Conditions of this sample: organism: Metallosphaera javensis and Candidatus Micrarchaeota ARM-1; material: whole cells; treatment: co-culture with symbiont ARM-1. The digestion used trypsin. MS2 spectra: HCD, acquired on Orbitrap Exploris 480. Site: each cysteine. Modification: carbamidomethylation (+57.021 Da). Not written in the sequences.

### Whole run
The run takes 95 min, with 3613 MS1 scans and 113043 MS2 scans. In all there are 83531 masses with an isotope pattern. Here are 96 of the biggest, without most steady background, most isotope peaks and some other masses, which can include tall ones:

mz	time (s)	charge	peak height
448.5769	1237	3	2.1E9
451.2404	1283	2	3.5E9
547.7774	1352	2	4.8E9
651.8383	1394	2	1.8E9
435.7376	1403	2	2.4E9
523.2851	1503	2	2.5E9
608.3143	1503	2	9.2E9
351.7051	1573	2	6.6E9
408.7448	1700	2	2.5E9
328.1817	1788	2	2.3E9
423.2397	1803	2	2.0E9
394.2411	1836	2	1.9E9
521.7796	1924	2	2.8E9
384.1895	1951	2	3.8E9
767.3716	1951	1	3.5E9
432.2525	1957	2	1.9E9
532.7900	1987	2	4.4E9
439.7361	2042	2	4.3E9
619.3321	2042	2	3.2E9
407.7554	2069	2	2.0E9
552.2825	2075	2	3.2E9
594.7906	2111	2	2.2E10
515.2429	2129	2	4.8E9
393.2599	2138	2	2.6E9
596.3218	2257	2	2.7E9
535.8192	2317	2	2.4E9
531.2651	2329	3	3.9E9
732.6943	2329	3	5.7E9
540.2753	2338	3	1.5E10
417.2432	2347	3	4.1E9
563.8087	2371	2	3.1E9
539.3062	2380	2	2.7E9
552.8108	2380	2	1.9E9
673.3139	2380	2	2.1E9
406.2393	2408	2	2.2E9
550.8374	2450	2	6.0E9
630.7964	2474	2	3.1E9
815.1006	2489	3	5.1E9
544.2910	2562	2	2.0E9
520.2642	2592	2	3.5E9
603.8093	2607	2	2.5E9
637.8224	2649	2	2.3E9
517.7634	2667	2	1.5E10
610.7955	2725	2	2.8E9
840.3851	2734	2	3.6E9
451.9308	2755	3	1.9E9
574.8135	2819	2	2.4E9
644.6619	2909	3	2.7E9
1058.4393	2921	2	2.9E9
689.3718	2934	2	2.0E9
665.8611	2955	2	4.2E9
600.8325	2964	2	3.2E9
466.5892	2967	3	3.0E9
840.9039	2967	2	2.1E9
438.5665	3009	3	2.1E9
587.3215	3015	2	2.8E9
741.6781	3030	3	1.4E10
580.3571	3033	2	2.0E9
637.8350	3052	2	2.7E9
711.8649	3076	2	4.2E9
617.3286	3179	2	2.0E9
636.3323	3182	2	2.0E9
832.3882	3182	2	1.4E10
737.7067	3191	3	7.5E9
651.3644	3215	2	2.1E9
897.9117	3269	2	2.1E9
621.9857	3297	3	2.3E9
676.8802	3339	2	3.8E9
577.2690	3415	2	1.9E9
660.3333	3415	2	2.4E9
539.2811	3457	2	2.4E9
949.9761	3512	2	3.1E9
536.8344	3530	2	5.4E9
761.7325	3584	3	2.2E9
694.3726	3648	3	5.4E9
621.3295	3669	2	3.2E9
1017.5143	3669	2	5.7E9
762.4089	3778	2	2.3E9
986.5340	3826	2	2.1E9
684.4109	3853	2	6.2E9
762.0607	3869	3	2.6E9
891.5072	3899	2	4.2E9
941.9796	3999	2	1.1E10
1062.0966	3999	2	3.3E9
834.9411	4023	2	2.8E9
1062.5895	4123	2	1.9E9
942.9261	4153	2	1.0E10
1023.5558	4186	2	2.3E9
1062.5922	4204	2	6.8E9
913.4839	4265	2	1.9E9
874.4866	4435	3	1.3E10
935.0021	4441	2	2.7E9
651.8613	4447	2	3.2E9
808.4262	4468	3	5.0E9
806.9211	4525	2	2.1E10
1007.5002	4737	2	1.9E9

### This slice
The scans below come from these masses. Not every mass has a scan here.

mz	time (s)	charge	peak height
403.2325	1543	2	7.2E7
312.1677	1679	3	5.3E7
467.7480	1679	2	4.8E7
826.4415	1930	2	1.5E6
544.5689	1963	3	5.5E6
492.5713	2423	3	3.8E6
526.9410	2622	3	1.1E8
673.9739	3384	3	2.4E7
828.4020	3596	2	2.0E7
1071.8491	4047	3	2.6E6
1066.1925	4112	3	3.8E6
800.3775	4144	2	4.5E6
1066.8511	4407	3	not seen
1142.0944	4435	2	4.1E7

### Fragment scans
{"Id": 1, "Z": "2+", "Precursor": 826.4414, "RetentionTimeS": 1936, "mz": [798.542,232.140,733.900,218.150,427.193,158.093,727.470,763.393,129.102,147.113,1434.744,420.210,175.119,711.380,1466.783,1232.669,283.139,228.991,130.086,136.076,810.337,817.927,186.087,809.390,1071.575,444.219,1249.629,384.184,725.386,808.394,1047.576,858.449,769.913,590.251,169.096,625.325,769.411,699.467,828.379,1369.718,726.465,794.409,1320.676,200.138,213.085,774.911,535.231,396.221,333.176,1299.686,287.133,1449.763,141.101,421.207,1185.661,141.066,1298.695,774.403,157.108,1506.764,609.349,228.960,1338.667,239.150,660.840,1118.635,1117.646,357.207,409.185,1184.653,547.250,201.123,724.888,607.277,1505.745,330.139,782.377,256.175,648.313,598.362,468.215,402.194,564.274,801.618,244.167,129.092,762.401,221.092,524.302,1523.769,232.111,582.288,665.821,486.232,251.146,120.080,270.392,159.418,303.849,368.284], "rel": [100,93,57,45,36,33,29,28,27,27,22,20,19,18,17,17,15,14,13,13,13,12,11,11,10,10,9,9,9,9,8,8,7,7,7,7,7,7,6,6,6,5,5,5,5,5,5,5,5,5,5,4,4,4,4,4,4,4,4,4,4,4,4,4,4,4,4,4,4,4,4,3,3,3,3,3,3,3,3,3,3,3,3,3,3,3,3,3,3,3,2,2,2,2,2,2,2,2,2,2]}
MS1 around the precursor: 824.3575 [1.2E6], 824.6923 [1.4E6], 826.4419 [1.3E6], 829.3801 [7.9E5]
Shortlist:
1. NAPANLGRPILDSDAK, 0.99
Peak identities: 129.102 (y(1)-18) | 130.086 (y(1)-17) | 147.113 (y(1)) | 158.093 (a(2)) | 186.087 (b(2)) | 200.138 (y(2)-18) | 201.123 (y(2)-17) | 218.150 (y(2)) | 283.139 (b(3)) | 333.176 (y(3)) | 396.221 (internal PANL) | 402.194 (y(4)-18) | 420.210 (y(4)) | 468.215 (b(5)) | 535.231 (y(5)) | 564.274 (b(6)-17) | 648.313 (y(6)) | 724.888 (y(14)-18(2+)) | 725.386 (y(14)-17(2+)) | 733.900 (y(14)(2+)) | 769.411 (y(15)(2+)) | 769.913 (y(15)(2+) M+1) | 817.927 (parent-17(2+)) | 858.449 (y(8)) | 1071.575 (y(10)) | 1117.646 (b(11)) | 1184.653 (y(11)) | 1185.661 (y(11) M+1) | 1232.669 (b(12)) | 1298.695 (y(12)) | 1369.718 (y(13)) | 1434.744 (b(14)) | 1449.763 (y(14)-17) | 1466.783 (y(14)) | 1505.745 (b(15))

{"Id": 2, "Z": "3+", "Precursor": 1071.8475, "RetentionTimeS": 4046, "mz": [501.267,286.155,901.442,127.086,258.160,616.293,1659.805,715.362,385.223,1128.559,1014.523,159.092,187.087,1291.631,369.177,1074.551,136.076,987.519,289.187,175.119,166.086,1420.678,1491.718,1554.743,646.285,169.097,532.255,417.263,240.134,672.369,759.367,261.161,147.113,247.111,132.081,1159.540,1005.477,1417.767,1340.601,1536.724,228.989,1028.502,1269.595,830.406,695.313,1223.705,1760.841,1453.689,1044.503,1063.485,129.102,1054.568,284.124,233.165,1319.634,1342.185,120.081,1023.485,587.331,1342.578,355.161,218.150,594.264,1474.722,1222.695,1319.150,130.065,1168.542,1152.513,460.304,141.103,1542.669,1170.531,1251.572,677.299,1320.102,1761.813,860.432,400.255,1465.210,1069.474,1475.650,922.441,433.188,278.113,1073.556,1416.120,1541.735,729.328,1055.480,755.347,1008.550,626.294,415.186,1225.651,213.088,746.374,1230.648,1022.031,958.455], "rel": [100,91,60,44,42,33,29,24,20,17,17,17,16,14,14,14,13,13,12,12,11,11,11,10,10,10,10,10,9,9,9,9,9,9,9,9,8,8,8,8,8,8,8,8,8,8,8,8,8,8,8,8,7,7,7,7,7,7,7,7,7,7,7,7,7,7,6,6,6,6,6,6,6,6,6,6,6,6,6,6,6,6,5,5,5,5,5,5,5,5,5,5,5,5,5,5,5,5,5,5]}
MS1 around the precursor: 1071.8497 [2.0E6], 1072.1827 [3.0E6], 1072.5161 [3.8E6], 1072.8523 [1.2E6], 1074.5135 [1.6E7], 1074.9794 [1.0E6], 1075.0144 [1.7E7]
Shortlist:
1. VWVM[Oxidation]GGTIN[Deamidated]GHGNITPAAEYNIWVDPDAAK, 0.75
2. VWVM[Oxidation]GGTINGHGN[Deamidated]ITPAAEYNIWVDPDAAK, 0.20
The peaks do not settle the modification site.
Peak identities, assuming the first: 129.102 (y(1)-18) | 136.076 (imm(Y)) | 141.103 (internal PA-28) | 147.113 (y(1)) | 159.092 (imm(W)) | 169.097 (internal PA) | 213.088 (internal DP) | 218.150 (y(2)) | 240.134 (internal PAA) | 247.111 (internal VM[Oxidation]) | 258.160 (a(2)) | 278.113 (internal YN) | 284.124 (internal PDA) | 286.155 (b(2)) | 289.187 (y(3)) | 355.161 (internal PDAA) | 369.177 (internal PAAE) | 385.223 (b(3)) | 433.188 (internal WVM[Oxidation]) | 501.267 (y(5)) | 532.255 (b(4)) | 616.293 (y(6)) | 646.285 (internal PAAEYN) | 715.362 (y(7)) | 729.328 (b(7)-18) | 830.406 (y(15)(2+)) | 860.432 (b(8)) | 901.442 (y(8)) | 1014.523 (y(9)) | 1128.559 (y(10)) | 1152.513 (b(11)-17) | 1168.542 (y(22)-18(2+)) | 1291.631 (y(11)) | 1340.601 (b(13)) | 1420.678 (y(12)) | 1453.689 (b(14)) | 1491.718 (y(13)) | 1536.724 (b(15)-18) | 1554.743 (b(15)) | 1659.805 (y(15)) | 1760.841 (y(16))

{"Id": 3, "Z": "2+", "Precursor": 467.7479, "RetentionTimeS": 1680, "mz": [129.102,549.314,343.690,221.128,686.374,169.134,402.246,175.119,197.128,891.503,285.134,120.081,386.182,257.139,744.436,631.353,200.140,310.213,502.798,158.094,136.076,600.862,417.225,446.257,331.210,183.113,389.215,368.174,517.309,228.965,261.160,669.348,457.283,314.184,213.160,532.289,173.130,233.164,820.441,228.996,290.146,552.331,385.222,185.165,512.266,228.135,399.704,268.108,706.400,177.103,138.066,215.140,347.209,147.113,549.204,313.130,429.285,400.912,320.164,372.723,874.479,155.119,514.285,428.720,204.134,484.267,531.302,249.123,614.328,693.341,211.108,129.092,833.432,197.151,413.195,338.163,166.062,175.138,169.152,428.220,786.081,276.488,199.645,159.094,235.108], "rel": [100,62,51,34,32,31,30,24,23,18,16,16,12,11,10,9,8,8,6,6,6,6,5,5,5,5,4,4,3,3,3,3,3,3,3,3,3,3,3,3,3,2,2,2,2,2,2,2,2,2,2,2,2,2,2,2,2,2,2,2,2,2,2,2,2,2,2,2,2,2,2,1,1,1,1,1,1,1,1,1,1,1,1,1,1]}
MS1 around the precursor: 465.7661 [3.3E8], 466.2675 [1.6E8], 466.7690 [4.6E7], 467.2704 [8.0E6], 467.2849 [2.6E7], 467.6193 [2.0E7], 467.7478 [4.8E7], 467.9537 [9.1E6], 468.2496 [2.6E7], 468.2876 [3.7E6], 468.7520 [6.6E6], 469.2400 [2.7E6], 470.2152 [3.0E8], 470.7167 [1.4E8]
Shortlist:
1. TFHFAGVR, 0.99
Peak identities: 120.081 (imm(F)) | 158.094 (y(1)-17) | 175.119 (y(1)) | 221.128 (a(2)) | 228.135 (internal AGV) | 249.123 (b(2)) | 257.139 (internal FH-28) | 285.134 (internal FH) | 314.184 (y(3)-17) | 331.210 (y(3)) | 343.690 (y(6)(2+)) | 368.174 (b(3)-18) | 385.222 (y(4)-17) | 386.182 (b(3)) | 402.246 (y(4)) | 413.195 (internal HFAG) | 417.225 (y(7)(2+)) | 532.289 (y(5)-17) | 549.314 (y(5)) | 669.348 (y(6)-17) | 686.374 (y(6))

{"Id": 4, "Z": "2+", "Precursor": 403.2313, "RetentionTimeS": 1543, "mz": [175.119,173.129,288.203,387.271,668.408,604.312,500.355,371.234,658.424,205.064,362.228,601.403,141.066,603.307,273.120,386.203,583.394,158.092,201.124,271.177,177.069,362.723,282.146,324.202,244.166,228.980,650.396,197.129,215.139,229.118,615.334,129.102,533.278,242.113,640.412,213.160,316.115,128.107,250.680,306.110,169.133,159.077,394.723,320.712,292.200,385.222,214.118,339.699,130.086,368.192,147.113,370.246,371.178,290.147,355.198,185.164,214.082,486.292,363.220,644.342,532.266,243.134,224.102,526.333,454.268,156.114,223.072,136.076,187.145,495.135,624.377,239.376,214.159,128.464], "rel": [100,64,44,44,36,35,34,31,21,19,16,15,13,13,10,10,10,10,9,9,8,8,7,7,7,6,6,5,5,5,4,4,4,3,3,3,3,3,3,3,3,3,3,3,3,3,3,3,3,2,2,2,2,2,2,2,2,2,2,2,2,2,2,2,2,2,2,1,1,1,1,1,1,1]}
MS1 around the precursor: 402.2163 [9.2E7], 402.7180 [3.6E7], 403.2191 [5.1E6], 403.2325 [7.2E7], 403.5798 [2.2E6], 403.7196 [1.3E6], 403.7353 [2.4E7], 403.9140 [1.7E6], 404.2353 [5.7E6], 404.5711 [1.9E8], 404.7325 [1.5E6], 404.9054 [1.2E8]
Shortlist:
1. M[Oxidation]GTIVIR, 0.90
Peak identities: 141.066 (b(2)-64) | 158.092 (y(1)-17) | 159.077 (internal GT) | 175.119 (y(1)) | 177.069 (a(2)) | 185.164 (internal IV-28) | 187.145 (internal TI-28) | 197.129 (internal TI-18) | 205.064 (b(2)) | 213.160 (internal IV) | 215.139 (internal TI) | 242.113 (b(3)-64) | 250.680 (y(4)(2+)) | 271.177 (y(2)-17) | 288.203 (y(2)) | 292.200 (y(5)-18(2+)) | 306.110 (b(3)) | 320.712 (y(6)-18(2+)) | 355.198 (b(4)-64) | 370.246 (y(3)-17) | 371.234 (parent-64(2+)) | 387.271 (y(3)) | 394.723 (parent-17(2+)) | 454.268 (b(5)-64) | 500.355 (y(4)) | 583.394 (y(5)-18) | 601.403 (y(5)) | 640.412 (y(6)-18) | 658.424 (y(6))

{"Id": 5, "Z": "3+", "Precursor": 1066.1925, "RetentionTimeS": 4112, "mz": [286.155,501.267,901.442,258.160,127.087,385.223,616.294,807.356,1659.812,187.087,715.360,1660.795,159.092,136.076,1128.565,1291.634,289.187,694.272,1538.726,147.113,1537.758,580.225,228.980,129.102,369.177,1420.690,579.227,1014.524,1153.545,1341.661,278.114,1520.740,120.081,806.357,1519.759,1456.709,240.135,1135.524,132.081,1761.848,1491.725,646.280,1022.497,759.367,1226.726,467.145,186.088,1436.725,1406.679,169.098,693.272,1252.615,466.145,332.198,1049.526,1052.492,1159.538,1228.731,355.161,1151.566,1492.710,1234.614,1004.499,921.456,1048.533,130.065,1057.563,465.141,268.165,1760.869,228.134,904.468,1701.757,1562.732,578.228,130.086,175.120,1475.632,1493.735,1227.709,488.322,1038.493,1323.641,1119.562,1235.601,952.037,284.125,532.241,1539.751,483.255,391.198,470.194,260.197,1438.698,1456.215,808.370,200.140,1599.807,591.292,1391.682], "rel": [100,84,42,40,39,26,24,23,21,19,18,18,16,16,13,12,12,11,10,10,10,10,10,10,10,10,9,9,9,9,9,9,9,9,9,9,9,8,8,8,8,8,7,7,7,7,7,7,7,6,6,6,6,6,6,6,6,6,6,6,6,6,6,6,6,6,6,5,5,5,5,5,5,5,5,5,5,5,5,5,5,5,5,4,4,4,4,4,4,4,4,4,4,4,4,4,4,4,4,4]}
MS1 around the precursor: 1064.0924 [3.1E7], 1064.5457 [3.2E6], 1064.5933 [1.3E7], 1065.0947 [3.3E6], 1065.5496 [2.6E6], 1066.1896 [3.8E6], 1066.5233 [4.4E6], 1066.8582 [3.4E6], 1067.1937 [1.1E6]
Shortlist:
1. VWVMGGTINGHGNITPAAEYNIWVDPDAAK, 0.99
Peak identities: 129.102 (y(1)-18) | 130.086 (y(1)-17) | 136.076 (imm(Y)) | 147.113 (y(1)) | 159.092 (imm(W)) | 169.098 (internal PA) | 200.140 (y(2)-18) | 228.134 (internal IN) | 240.135 (internal PAA) | 258.160 (a(2)) | 278.114 (internal YN) | 284.125 (internal PDA) | 286.155 (b(2)) | 289.187 (y(3)) | 355.161 (internal PDAA) | 369.177 (internal PAAE) | 385.223 (b(3)) | 391.198 (internal YNI) | 483.255 (y(5)-18) | 501.267 (y(5)) | 532.241 (internal PAAEY) | 616.294 (y(6)) | 646.280 (internal PAAEYN) | 715.360 (y(7)) | 901.442 (y(8)) | 1014.524 (y(9)) | 1128.565 (y(10)) | 1135.524 (b(11)-17) | 1291.634 (y(11)) | 1323.641 (b(13)) | 1406.679 (y(27)(2+)) | 1420.690 (y(12)) | 1436.725 (b(14)) | 1456.215 (y(28)(2+)) | 1456.709 (y(28)(2+) M+1) | 1491.725 (y(13)) | 1519.759 (b(15)-18) | 1520.740 (b(15)-17) | 1537.758 (b(15)) | 1562.732 (y(14)) | 1659.812 (y(15)) | 1760.869 (y(16))

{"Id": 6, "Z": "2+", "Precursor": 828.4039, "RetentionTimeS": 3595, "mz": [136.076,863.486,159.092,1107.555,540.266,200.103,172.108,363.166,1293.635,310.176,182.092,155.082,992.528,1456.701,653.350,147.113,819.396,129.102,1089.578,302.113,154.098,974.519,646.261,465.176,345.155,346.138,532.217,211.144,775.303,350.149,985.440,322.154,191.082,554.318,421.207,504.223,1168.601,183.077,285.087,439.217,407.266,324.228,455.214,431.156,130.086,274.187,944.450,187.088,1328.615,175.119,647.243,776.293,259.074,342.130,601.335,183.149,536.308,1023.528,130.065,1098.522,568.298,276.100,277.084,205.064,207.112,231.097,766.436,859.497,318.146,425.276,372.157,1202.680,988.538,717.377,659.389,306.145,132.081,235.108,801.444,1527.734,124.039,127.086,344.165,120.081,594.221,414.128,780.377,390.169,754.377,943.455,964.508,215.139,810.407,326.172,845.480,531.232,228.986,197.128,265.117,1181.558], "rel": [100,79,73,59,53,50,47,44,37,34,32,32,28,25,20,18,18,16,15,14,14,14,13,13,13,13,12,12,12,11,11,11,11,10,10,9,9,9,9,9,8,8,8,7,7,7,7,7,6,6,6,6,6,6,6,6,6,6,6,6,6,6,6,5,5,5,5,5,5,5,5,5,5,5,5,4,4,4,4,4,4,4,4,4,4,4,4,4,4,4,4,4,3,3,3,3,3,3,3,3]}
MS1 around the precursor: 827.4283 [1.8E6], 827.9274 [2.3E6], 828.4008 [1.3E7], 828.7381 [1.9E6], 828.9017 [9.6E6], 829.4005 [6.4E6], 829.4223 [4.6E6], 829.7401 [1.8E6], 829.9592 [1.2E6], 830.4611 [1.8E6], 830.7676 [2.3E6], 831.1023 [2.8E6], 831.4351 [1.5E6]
Shortlist:
1. QAYWDEPLITEYK, 0.99
Peak identities: 129.102 (y(1)-18) | 130.086 (y(1)-17) | 136.076 (imm(Y)) | 147.113 (y(1)) | 159.092 (imm(W)) | 172.108 (a(2)) | 182.092 (b(2)-18) | 183.077 (b(2)-17) | 183.149 (internal PL-28) | 197.128 (internal IT-18) | 200.103 (b(2)) | 207.112 (internal AY-28) | 211.144 (internal PL) | 215.139 (internal IT) | 231.097 (internal TE) | 235.108 (internal AY) | 302.113 (internal WD) | 310.176 (y(2)) | 322.154 (internal YW-28) | 324.228 (internal PLI) | 342.130 (internal DEP) | 345.155 (b(3)-18) | 346.138 (b(3)-17) | 350.149 (internal YW) | 363.166 (b(3)) | 421.207 (y(3)-18) | 425.276 (internal PLIT) | 431.156 (internal WDE) | 439.217 (y(3)) | 455.214 (internal DEPL) | 465.176 (internal YWD) | 531.232 (b(4)-18) | 532.217 (b(4)-17) | 540.266 (y(4)) | 554.318 (internal PLITE) | 594.221 (internal YWDE) | 646.261 (b(5)-18) | 647.243 (b(5)-17) | 653.350 (y(5)) | 717.377 (internal PLITEY) | 766.436 (y(6)) | 775.303 (b(6)-18) | 776.293 (b(6)-17) | 819.396 (parent-18(2+)) | 845.480 (y(7)-18) | 863.486 (y(7)) | 974.519 (y(8)-18) | 985.440 (b(8)-18) | 992.528 (y(8)) | 1098.522 (b(9)-18) | 1107.555 (y(9)) | 1293.635 (y(10)) | 1328.615 (b(11)-18) | 1456.701 (y(11)) | 1527.734 (y(12))

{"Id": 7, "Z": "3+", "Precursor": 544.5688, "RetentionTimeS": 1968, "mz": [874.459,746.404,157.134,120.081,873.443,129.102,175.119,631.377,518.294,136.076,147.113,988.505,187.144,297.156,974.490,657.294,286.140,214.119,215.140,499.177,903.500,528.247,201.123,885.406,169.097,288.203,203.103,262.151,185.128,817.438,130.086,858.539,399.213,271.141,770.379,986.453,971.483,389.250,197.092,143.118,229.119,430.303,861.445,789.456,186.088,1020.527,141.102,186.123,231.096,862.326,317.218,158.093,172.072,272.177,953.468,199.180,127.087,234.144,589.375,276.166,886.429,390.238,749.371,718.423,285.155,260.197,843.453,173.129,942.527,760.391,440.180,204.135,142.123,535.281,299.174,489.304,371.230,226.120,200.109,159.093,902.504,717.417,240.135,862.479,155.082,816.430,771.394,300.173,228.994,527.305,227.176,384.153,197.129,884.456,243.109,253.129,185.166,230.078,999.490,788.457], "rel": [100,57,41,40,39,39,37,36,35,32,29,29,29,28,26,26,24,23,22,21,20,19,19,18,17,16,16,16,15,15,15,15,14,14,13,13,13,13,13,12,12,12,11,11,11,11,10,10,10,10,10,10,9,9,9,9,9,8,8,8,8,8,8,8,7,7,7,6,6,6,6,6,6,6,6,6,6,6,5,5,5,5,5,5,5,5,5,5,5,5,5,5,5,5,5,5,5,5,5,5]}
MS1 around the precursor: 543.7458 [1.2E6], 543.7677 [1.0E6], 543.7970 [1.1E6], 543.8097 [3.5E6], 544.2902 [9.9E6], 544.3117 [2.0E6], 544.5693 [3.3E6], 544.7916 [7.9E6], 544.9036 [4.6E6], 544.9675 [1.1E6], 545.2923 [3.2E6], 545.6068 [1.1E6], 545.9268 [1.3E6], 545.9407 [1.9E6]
Shortlist:
1. PGDNDFTDLEEHSR, 0.99
Peak identities: 120.081 (imm(F)) | 127.087 (a(2)) | 155.082 (b(2)) | 158.093 (y(1)-17) | 175.119 (y(1)) | 200.109 (y(3)(2+)) | 262.151 (y(2)) | 384.153 (b(4)) | 399.213 (y(3)) | 499.177 (b(5)) | 528.247 (y(4)) | 657.294 (y(5)) | 770.379 (y(6)) | 862.326 (b(8)) | 885.406 (y(7)) | 986.453 (y(8))

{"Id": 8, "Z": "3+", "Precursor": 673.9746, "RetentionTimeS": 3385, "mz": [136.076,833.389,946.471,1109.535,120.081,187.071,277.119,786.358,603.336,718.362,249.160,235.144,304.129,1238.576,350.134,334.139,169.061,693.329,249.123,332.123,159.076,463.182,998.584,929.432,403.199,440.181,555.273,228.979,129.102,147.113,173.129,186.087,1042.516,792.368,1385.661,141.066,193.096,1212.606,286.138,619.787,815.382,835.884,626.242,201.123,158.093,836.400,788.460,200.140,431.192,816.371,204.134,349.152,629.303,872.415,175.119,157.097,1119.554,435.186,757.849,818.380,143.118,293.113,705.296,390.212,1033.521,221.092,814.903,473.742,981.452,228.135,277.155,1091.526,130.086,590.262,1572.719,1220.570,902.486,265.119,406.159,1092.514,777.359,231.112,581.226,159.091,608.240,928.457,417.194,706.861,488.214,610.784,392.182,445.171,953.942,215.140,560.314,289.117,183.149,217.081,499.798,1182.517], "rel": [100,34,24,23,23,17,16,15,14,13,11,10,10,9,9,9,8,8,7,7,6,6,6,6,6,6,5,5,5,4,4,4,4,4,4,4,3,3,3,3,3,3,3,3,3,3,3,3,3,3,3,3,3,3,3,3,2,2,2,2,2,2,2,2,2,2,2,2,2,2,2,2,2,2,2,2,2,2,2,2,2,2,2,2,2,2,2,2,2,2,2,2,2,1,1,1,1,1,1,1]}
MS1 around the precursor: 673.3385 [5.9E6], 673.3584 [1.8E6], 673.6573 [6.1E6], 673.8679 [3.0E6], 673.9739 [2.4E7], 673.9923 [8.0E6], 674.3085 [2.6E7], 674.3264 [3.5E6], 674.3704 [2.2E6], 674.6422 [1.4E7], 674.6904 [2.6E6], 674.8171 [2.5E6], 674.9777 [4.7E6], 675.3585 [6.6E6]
Shortlist:
1. EGYVGEFEYIDDGRWGK, 0.99
Peak identities: 120.081 (imm(F)) | 129.102 (y(1)-18) | 130.086 (y(1)-17) | 136.076 (imm(Y)) | 147.113 (y(1)) | 157.097 (internal VG) | 159.076 (a(2)) | 159.091 (imm(W)) | 169.061 (b(2)-18) | 187.071 (b(2)) | 193.096 (internal GY-28) | 204.134 (y(2)) | 221.092 (internal GY) | 249.123 (internal EF-28) | 249.160 (internal YI-28) | 265.119 (internal EY-28) | 277.119 (internal EF) | 277.155 (internal YI) | 286.138 (internal VGE) | 293.113 (internal EY) | 332.123 (b(3)-18) | 334.139 (internal GEF) | 350.134 (b(3)) | 390.212 (y(3)) | 392.182 (internal YID) | 406.159 (internal EFE) | 417.194 (y(7)(2+)) | 431.192 (b(4)-18) | 440.181 (internal FEY) | 463.182 (internal GEFE) | 473.742 (y(8)(2+)) | 488.214 (b(5)-18) | 555.273 (y(9)(2+)) | 603.336 (y(5)) | 610.784 (y(10)-18(2+)) | 619.787 (y(10)(2+)) | 693.329 (y(11)(2+)) | 718.362 (y(6)) | 757.849 (y(12)(2+)) | 777.359 (y(13)-18(2+)) | 786.358 (y(13)(2+)) | 815.382 (y(7)-18) | 816.371 (y(7)-17) | 833.389 (y(7)) | 835.884 (y(14)(2+)) | 928.457 (y(8)-18) | 946.471 (y(8)) | 1091.526 (y(9)-18) | 1092.514 (y(9)-17) | 1109.535 (y(9)) | 1220.570 (y(10)-18) | 1238.576 (y(10)) | 1385.661 (y(11))

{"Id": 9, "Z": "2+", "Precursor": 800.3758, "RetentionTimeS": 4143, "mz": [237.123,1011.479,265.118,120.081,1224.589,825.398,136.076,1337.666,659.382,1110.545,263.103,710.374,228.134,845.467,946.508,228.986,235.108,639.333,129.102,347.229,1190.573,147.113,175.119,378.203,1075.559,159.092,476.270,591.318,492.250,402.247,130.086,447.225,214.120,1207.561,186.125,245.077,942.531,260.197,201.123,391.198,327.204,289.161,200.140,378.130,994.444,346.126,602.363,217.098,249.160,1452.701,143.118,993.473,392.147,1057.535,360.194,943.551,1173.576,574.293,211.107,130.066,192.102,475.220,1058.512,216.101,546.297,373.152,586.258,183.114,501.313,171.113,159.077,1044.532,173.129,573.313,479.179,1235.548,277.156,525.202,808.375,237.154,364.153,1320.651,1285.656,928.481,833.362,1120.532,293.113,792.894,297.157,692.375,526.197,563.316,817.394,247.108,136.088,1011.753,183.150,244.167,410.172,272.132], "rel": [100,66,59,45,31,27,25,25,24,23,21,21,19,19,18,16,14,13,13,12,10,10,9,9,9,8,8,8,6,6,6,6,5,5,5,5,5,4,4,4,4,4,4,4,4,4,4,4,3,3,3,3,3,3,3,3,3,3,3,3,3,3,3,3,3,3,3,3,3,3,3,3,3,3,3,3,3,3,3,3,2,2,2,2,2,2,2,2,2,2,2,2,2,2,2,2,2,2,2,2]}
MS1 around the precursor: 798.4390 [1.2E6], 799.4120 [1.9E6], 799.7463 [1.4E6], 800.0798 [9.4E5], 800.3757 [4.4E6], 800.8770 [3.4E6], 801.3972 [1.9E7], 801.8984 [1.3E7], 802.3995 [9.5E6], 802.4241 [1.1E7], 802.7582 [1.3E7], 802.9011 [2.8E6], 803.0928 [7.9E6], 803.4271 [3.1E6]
Shortlist:
1. FDFDETWGTVINR, 0.99
Peak identities: 120.081 (imm(F)) | 159.092 (imm(W)) | 175.119 (y(1)) | 235.108 (a(2)) | 263.103 (b(2)) | 272.132 (y(2)-17) | 289.161 (y(2)) | 327.204 (internal VIN) | 346.126 (internal DET) | 378.130 (internal DFD) | 392.147 (internal FDE) | 402.247 (y(3)) | 410.172 (b(3)) | 501.313 (y(4)) | 525.202 (b(4)) | 602.363 (y(5)) | 659.382 (y(6)) | 845.467 (y(7)) | 946.508 (y(8)) | 1057.535 (y(9)-18) | 1058.512 (y(9)-17) | 1075.559 (y(9)) | 1173.576 (y(10)-17) | 1190.573 (y(10)) | 1337.666 (y(11)) | 1452.701 (y(12))

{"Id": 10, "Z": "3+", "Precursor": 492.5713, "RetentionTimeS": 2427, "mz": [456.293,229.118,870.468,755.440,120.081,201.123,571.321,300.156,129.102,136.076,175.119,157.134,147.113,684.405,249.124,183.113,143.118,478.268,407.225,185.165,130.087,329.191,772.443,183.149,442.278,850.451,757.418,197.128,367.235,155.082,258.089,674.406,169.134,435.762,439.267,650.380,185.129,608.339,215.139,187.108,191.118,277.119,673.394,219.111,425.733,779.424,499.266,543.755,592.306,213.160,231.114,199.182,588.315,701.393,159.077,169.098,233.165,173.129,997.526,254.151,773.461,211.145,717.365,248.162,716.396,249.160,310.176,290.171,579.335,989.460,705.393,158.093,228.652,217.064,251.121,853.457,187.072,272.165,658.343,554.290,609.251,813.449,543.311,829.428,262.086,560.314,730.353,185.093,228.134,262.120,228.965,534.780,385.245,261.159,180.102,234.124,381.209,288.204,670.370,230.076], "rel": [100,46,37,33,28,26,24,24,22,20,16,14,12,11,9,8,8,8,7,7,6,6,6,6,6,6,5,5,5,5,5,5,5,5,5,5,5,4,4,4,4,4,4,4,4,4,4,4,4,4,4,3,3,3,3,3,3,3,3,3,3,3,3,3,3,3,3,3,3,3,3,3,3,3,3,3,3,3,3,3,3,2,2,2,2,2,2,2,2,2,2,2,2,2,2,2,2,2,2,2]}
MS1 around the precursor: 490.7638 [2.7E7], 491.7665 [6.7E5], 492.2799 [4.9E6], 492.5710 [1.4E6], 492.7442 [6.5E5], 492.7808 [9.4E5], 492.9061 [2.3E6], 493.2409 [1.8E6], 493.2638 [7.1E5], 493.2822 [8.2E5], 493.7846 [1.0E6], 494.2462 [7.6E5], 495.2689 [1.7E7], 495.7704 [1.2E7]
Shortlist:
1. EFIPCVDHPAYK, 0.90
Peak identities: 120.081 (imm(F)) | 129.102 (y(1)-18) | 130.087 (y(1)-17) | 136.076 (imm(Y)) | 147.113 (y(1)) | 249.124 (a(2)) | 277.119 (b(2)) | 310.176 (y(2)) | 381.209 (y(3)) | 478.268 (y(4)) | 543.755 (y(9)(2+)) | 730.353 (y(6)) | 829.428 (y(7)) | 989.460 (y(8))

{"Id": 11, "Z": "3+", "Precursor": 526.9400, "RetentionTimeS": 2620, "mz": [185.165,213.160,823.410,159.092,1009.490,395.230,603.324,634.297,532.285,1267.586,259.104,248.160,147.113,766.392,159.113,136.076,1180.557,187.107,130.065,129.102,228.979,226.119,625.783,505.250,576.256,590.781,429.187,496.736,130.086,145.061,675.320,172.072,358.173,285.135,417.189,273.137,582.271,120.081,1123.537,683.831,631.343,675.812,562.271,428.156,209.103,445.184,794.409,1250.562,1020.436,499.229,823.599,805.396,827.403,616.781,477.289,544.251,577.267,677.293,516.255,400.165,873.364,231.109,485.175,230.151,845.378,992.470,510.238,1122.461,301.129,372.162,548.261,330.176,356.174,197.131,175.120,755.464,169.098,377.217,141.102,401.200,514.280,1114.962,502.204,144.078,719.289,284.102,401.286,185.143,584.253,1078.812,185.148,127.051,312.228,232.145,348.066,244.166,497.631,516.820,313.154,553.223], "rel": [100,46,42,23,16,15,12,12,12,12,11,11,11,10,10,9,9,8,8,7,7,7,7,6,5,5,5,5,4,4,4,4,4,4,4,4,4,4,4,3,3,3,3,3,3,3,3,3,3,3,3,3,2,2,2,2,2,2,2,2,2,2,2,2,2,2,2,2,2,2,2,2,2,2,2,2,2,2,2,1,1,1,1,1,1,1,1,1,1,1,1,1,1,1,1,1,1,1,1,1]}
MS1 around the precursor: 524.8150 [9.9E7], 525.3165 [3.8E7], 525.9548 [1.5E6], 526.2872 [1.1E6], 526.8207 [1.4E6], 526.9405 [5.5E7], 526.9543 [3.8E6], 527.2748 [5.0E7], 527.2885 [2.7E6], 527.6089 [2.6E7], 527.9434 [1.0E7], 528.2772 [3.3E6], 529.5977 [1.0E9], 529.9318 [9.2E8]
Shortlist:
1. VLVSGNWGYAHFTK, 0.99
Peak identities: 120.081 (imm(F)) | 127.051 (internal SG-18) | 129.102 (y(1)-18) | 130.086 (y(1)-17) | 136.076 (imm(Y)) | 144.078 (internal GN-28) | 145.061 (internal SG) | 147.113 (y(1)) | 159.092 (imm(W)) | 159.113 (internal VS-28) | 169.098 (internal VS-18) | 172.072 (internal GN) | 185.165 (a(2)) | 187.107 (internal VS) | 209.103 (internal AH) | 213.160 (b(2)) | 230.151 (y(2)-18) | 248.160 (y(2)) | 259.104 (internal SGN) | 273.137 (internal NW-28) | 285.135 (internal HF) | 301.129 (internal NW) | 312.228 (b(3)) | 356.174 (internal AHF) | 358.173 (internal VSGN) | 377.217 (y(3)-18) | 395.230 (y(3)) | 429.187 (internal GYAH) | 445.184 (internal SGNW) | 496.736 (y(8)-17(2+)) | 505.250 (y(8)(2+)) | 514.280 (y(4)-18) | 532.285 (y(4)) | 562.271 (y(9)(2+)) | 582.271 (y(10)-17(2+)) | 590.781 (y(10)(2+)) | 603.324 (y(5)) | 625.783 (y(11)-17(2+)) | 634.297 (y(11)(2+)) | 675.320 (y(12)-17(2+)) | 683.831 (y(12)(2+)) | 766.392 (y(6)) | 805.396 (y(7)-18) | 823.410 (y(7)) | 992.470 (y(8)-17) | 1009.490 (y(8)) | 1123.537 (y(9)) | 1180.557 (y(10)) | 1250.562 (y(11)-17) | 1267.586 (y(11))

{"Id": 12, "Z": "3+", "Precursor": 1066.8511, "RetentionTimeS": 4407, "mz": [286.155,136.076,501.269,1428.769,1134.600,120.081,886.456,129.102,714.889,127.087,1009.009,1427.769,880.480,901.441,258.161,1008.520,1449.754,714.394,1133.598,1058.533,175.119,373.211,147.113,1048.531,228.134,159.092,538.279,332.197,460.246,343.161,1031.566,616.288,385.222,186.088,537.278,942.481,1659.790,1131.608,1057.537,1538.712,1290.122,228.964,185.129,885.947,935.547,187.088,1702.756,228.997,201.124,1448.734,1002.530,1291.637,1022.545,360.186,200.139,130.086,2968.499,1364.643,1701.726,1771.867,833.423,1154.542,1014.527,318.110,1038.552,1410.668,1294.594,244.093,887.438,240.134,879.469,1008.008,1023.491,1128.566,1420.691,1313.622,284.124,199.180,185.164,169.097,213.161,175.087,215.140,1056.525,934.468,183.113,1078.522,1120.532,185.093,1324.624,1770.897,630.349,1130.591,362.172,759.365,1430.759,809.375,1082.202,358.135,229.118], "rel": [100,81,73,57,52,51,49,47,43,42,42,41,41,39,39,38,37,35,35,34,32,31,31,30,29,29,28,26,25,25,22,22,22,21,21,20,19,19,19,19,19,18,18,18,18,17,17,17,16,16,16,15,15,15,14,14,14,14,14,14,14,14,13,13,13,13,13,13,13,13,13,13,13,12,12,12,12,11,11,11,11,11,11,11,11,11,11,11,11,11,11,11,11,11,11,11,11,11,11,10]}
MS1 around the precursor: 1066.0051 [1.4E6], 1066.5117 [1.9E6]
Shortlist:
1. VWVMGGTINGHGN[Deamidated]ITPAAEYNIWVDPDAAK with an M+1 precursor, 0.65
2. VWVMGGTIN[Deamidated]GHGNITPAAEYNIWVDPDAAK with an M+1 precursor, 0.20
Peak identities, assuming the first: 129.102 (y(1)-18) | 130.086 (y(1)-17) | 136.076 (imm(Y)) | 147.113 (y(1)) | 159.092 (imm(W)) | 200.139 (y(2)-18) | 201.124 (y(2)-17) | 240.134 (internal PAA) | 258.161 (a(2)) | 284.124 (internal PDA) | 286.155 (b(2)) | 385.222 (b(3)) | 501.269 (y(5)) | 616.288 (y(6)) | 901.441 (y(8)) | 1014.527 (y(9)) | 1023.491 (y(19)(2+)) | 1120.532 (y(21)(2+)) | 1128.566 (y(10)) | 1291.637 (y(11)) | 1324.624 (b(13)) | 1420.691 (y(12)) | 1659.790 (y(15))

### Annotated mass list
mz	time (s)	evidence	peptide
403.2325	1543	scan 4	M[Oxidation]GTIVIR
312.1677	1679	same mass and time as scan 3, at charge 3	TFHFAGVR
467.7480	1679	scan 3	TFHFAGVR
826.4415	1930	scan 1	NAPANLGRPILDSDAK
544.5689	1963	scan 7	PGDNDFTDLEEHSR
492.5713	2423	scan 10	EFIPCVDHPAYK
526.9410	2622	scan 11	VLVSGNWGYAHFTK
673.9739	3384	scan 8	EGYVGEFEYIDDGRWGK
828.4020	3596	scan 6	QAYWDEPLITEYK
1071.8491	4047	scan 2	VWVM[Oxidation]GGTIN[Deamidated]GHGNITPAAEYNIWVDPDAAK (site uncertain)
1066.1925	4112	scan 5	VWVMGGTINGHGNITPAAEYNIWVDPDAAK
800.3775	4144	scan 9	FDFDETWGTVINR
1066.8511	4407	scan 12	VWVMGGTINGHGN[Deamidated]ITPAAEYNIWVDPDAAK with an M+1 precursor (uncertain)
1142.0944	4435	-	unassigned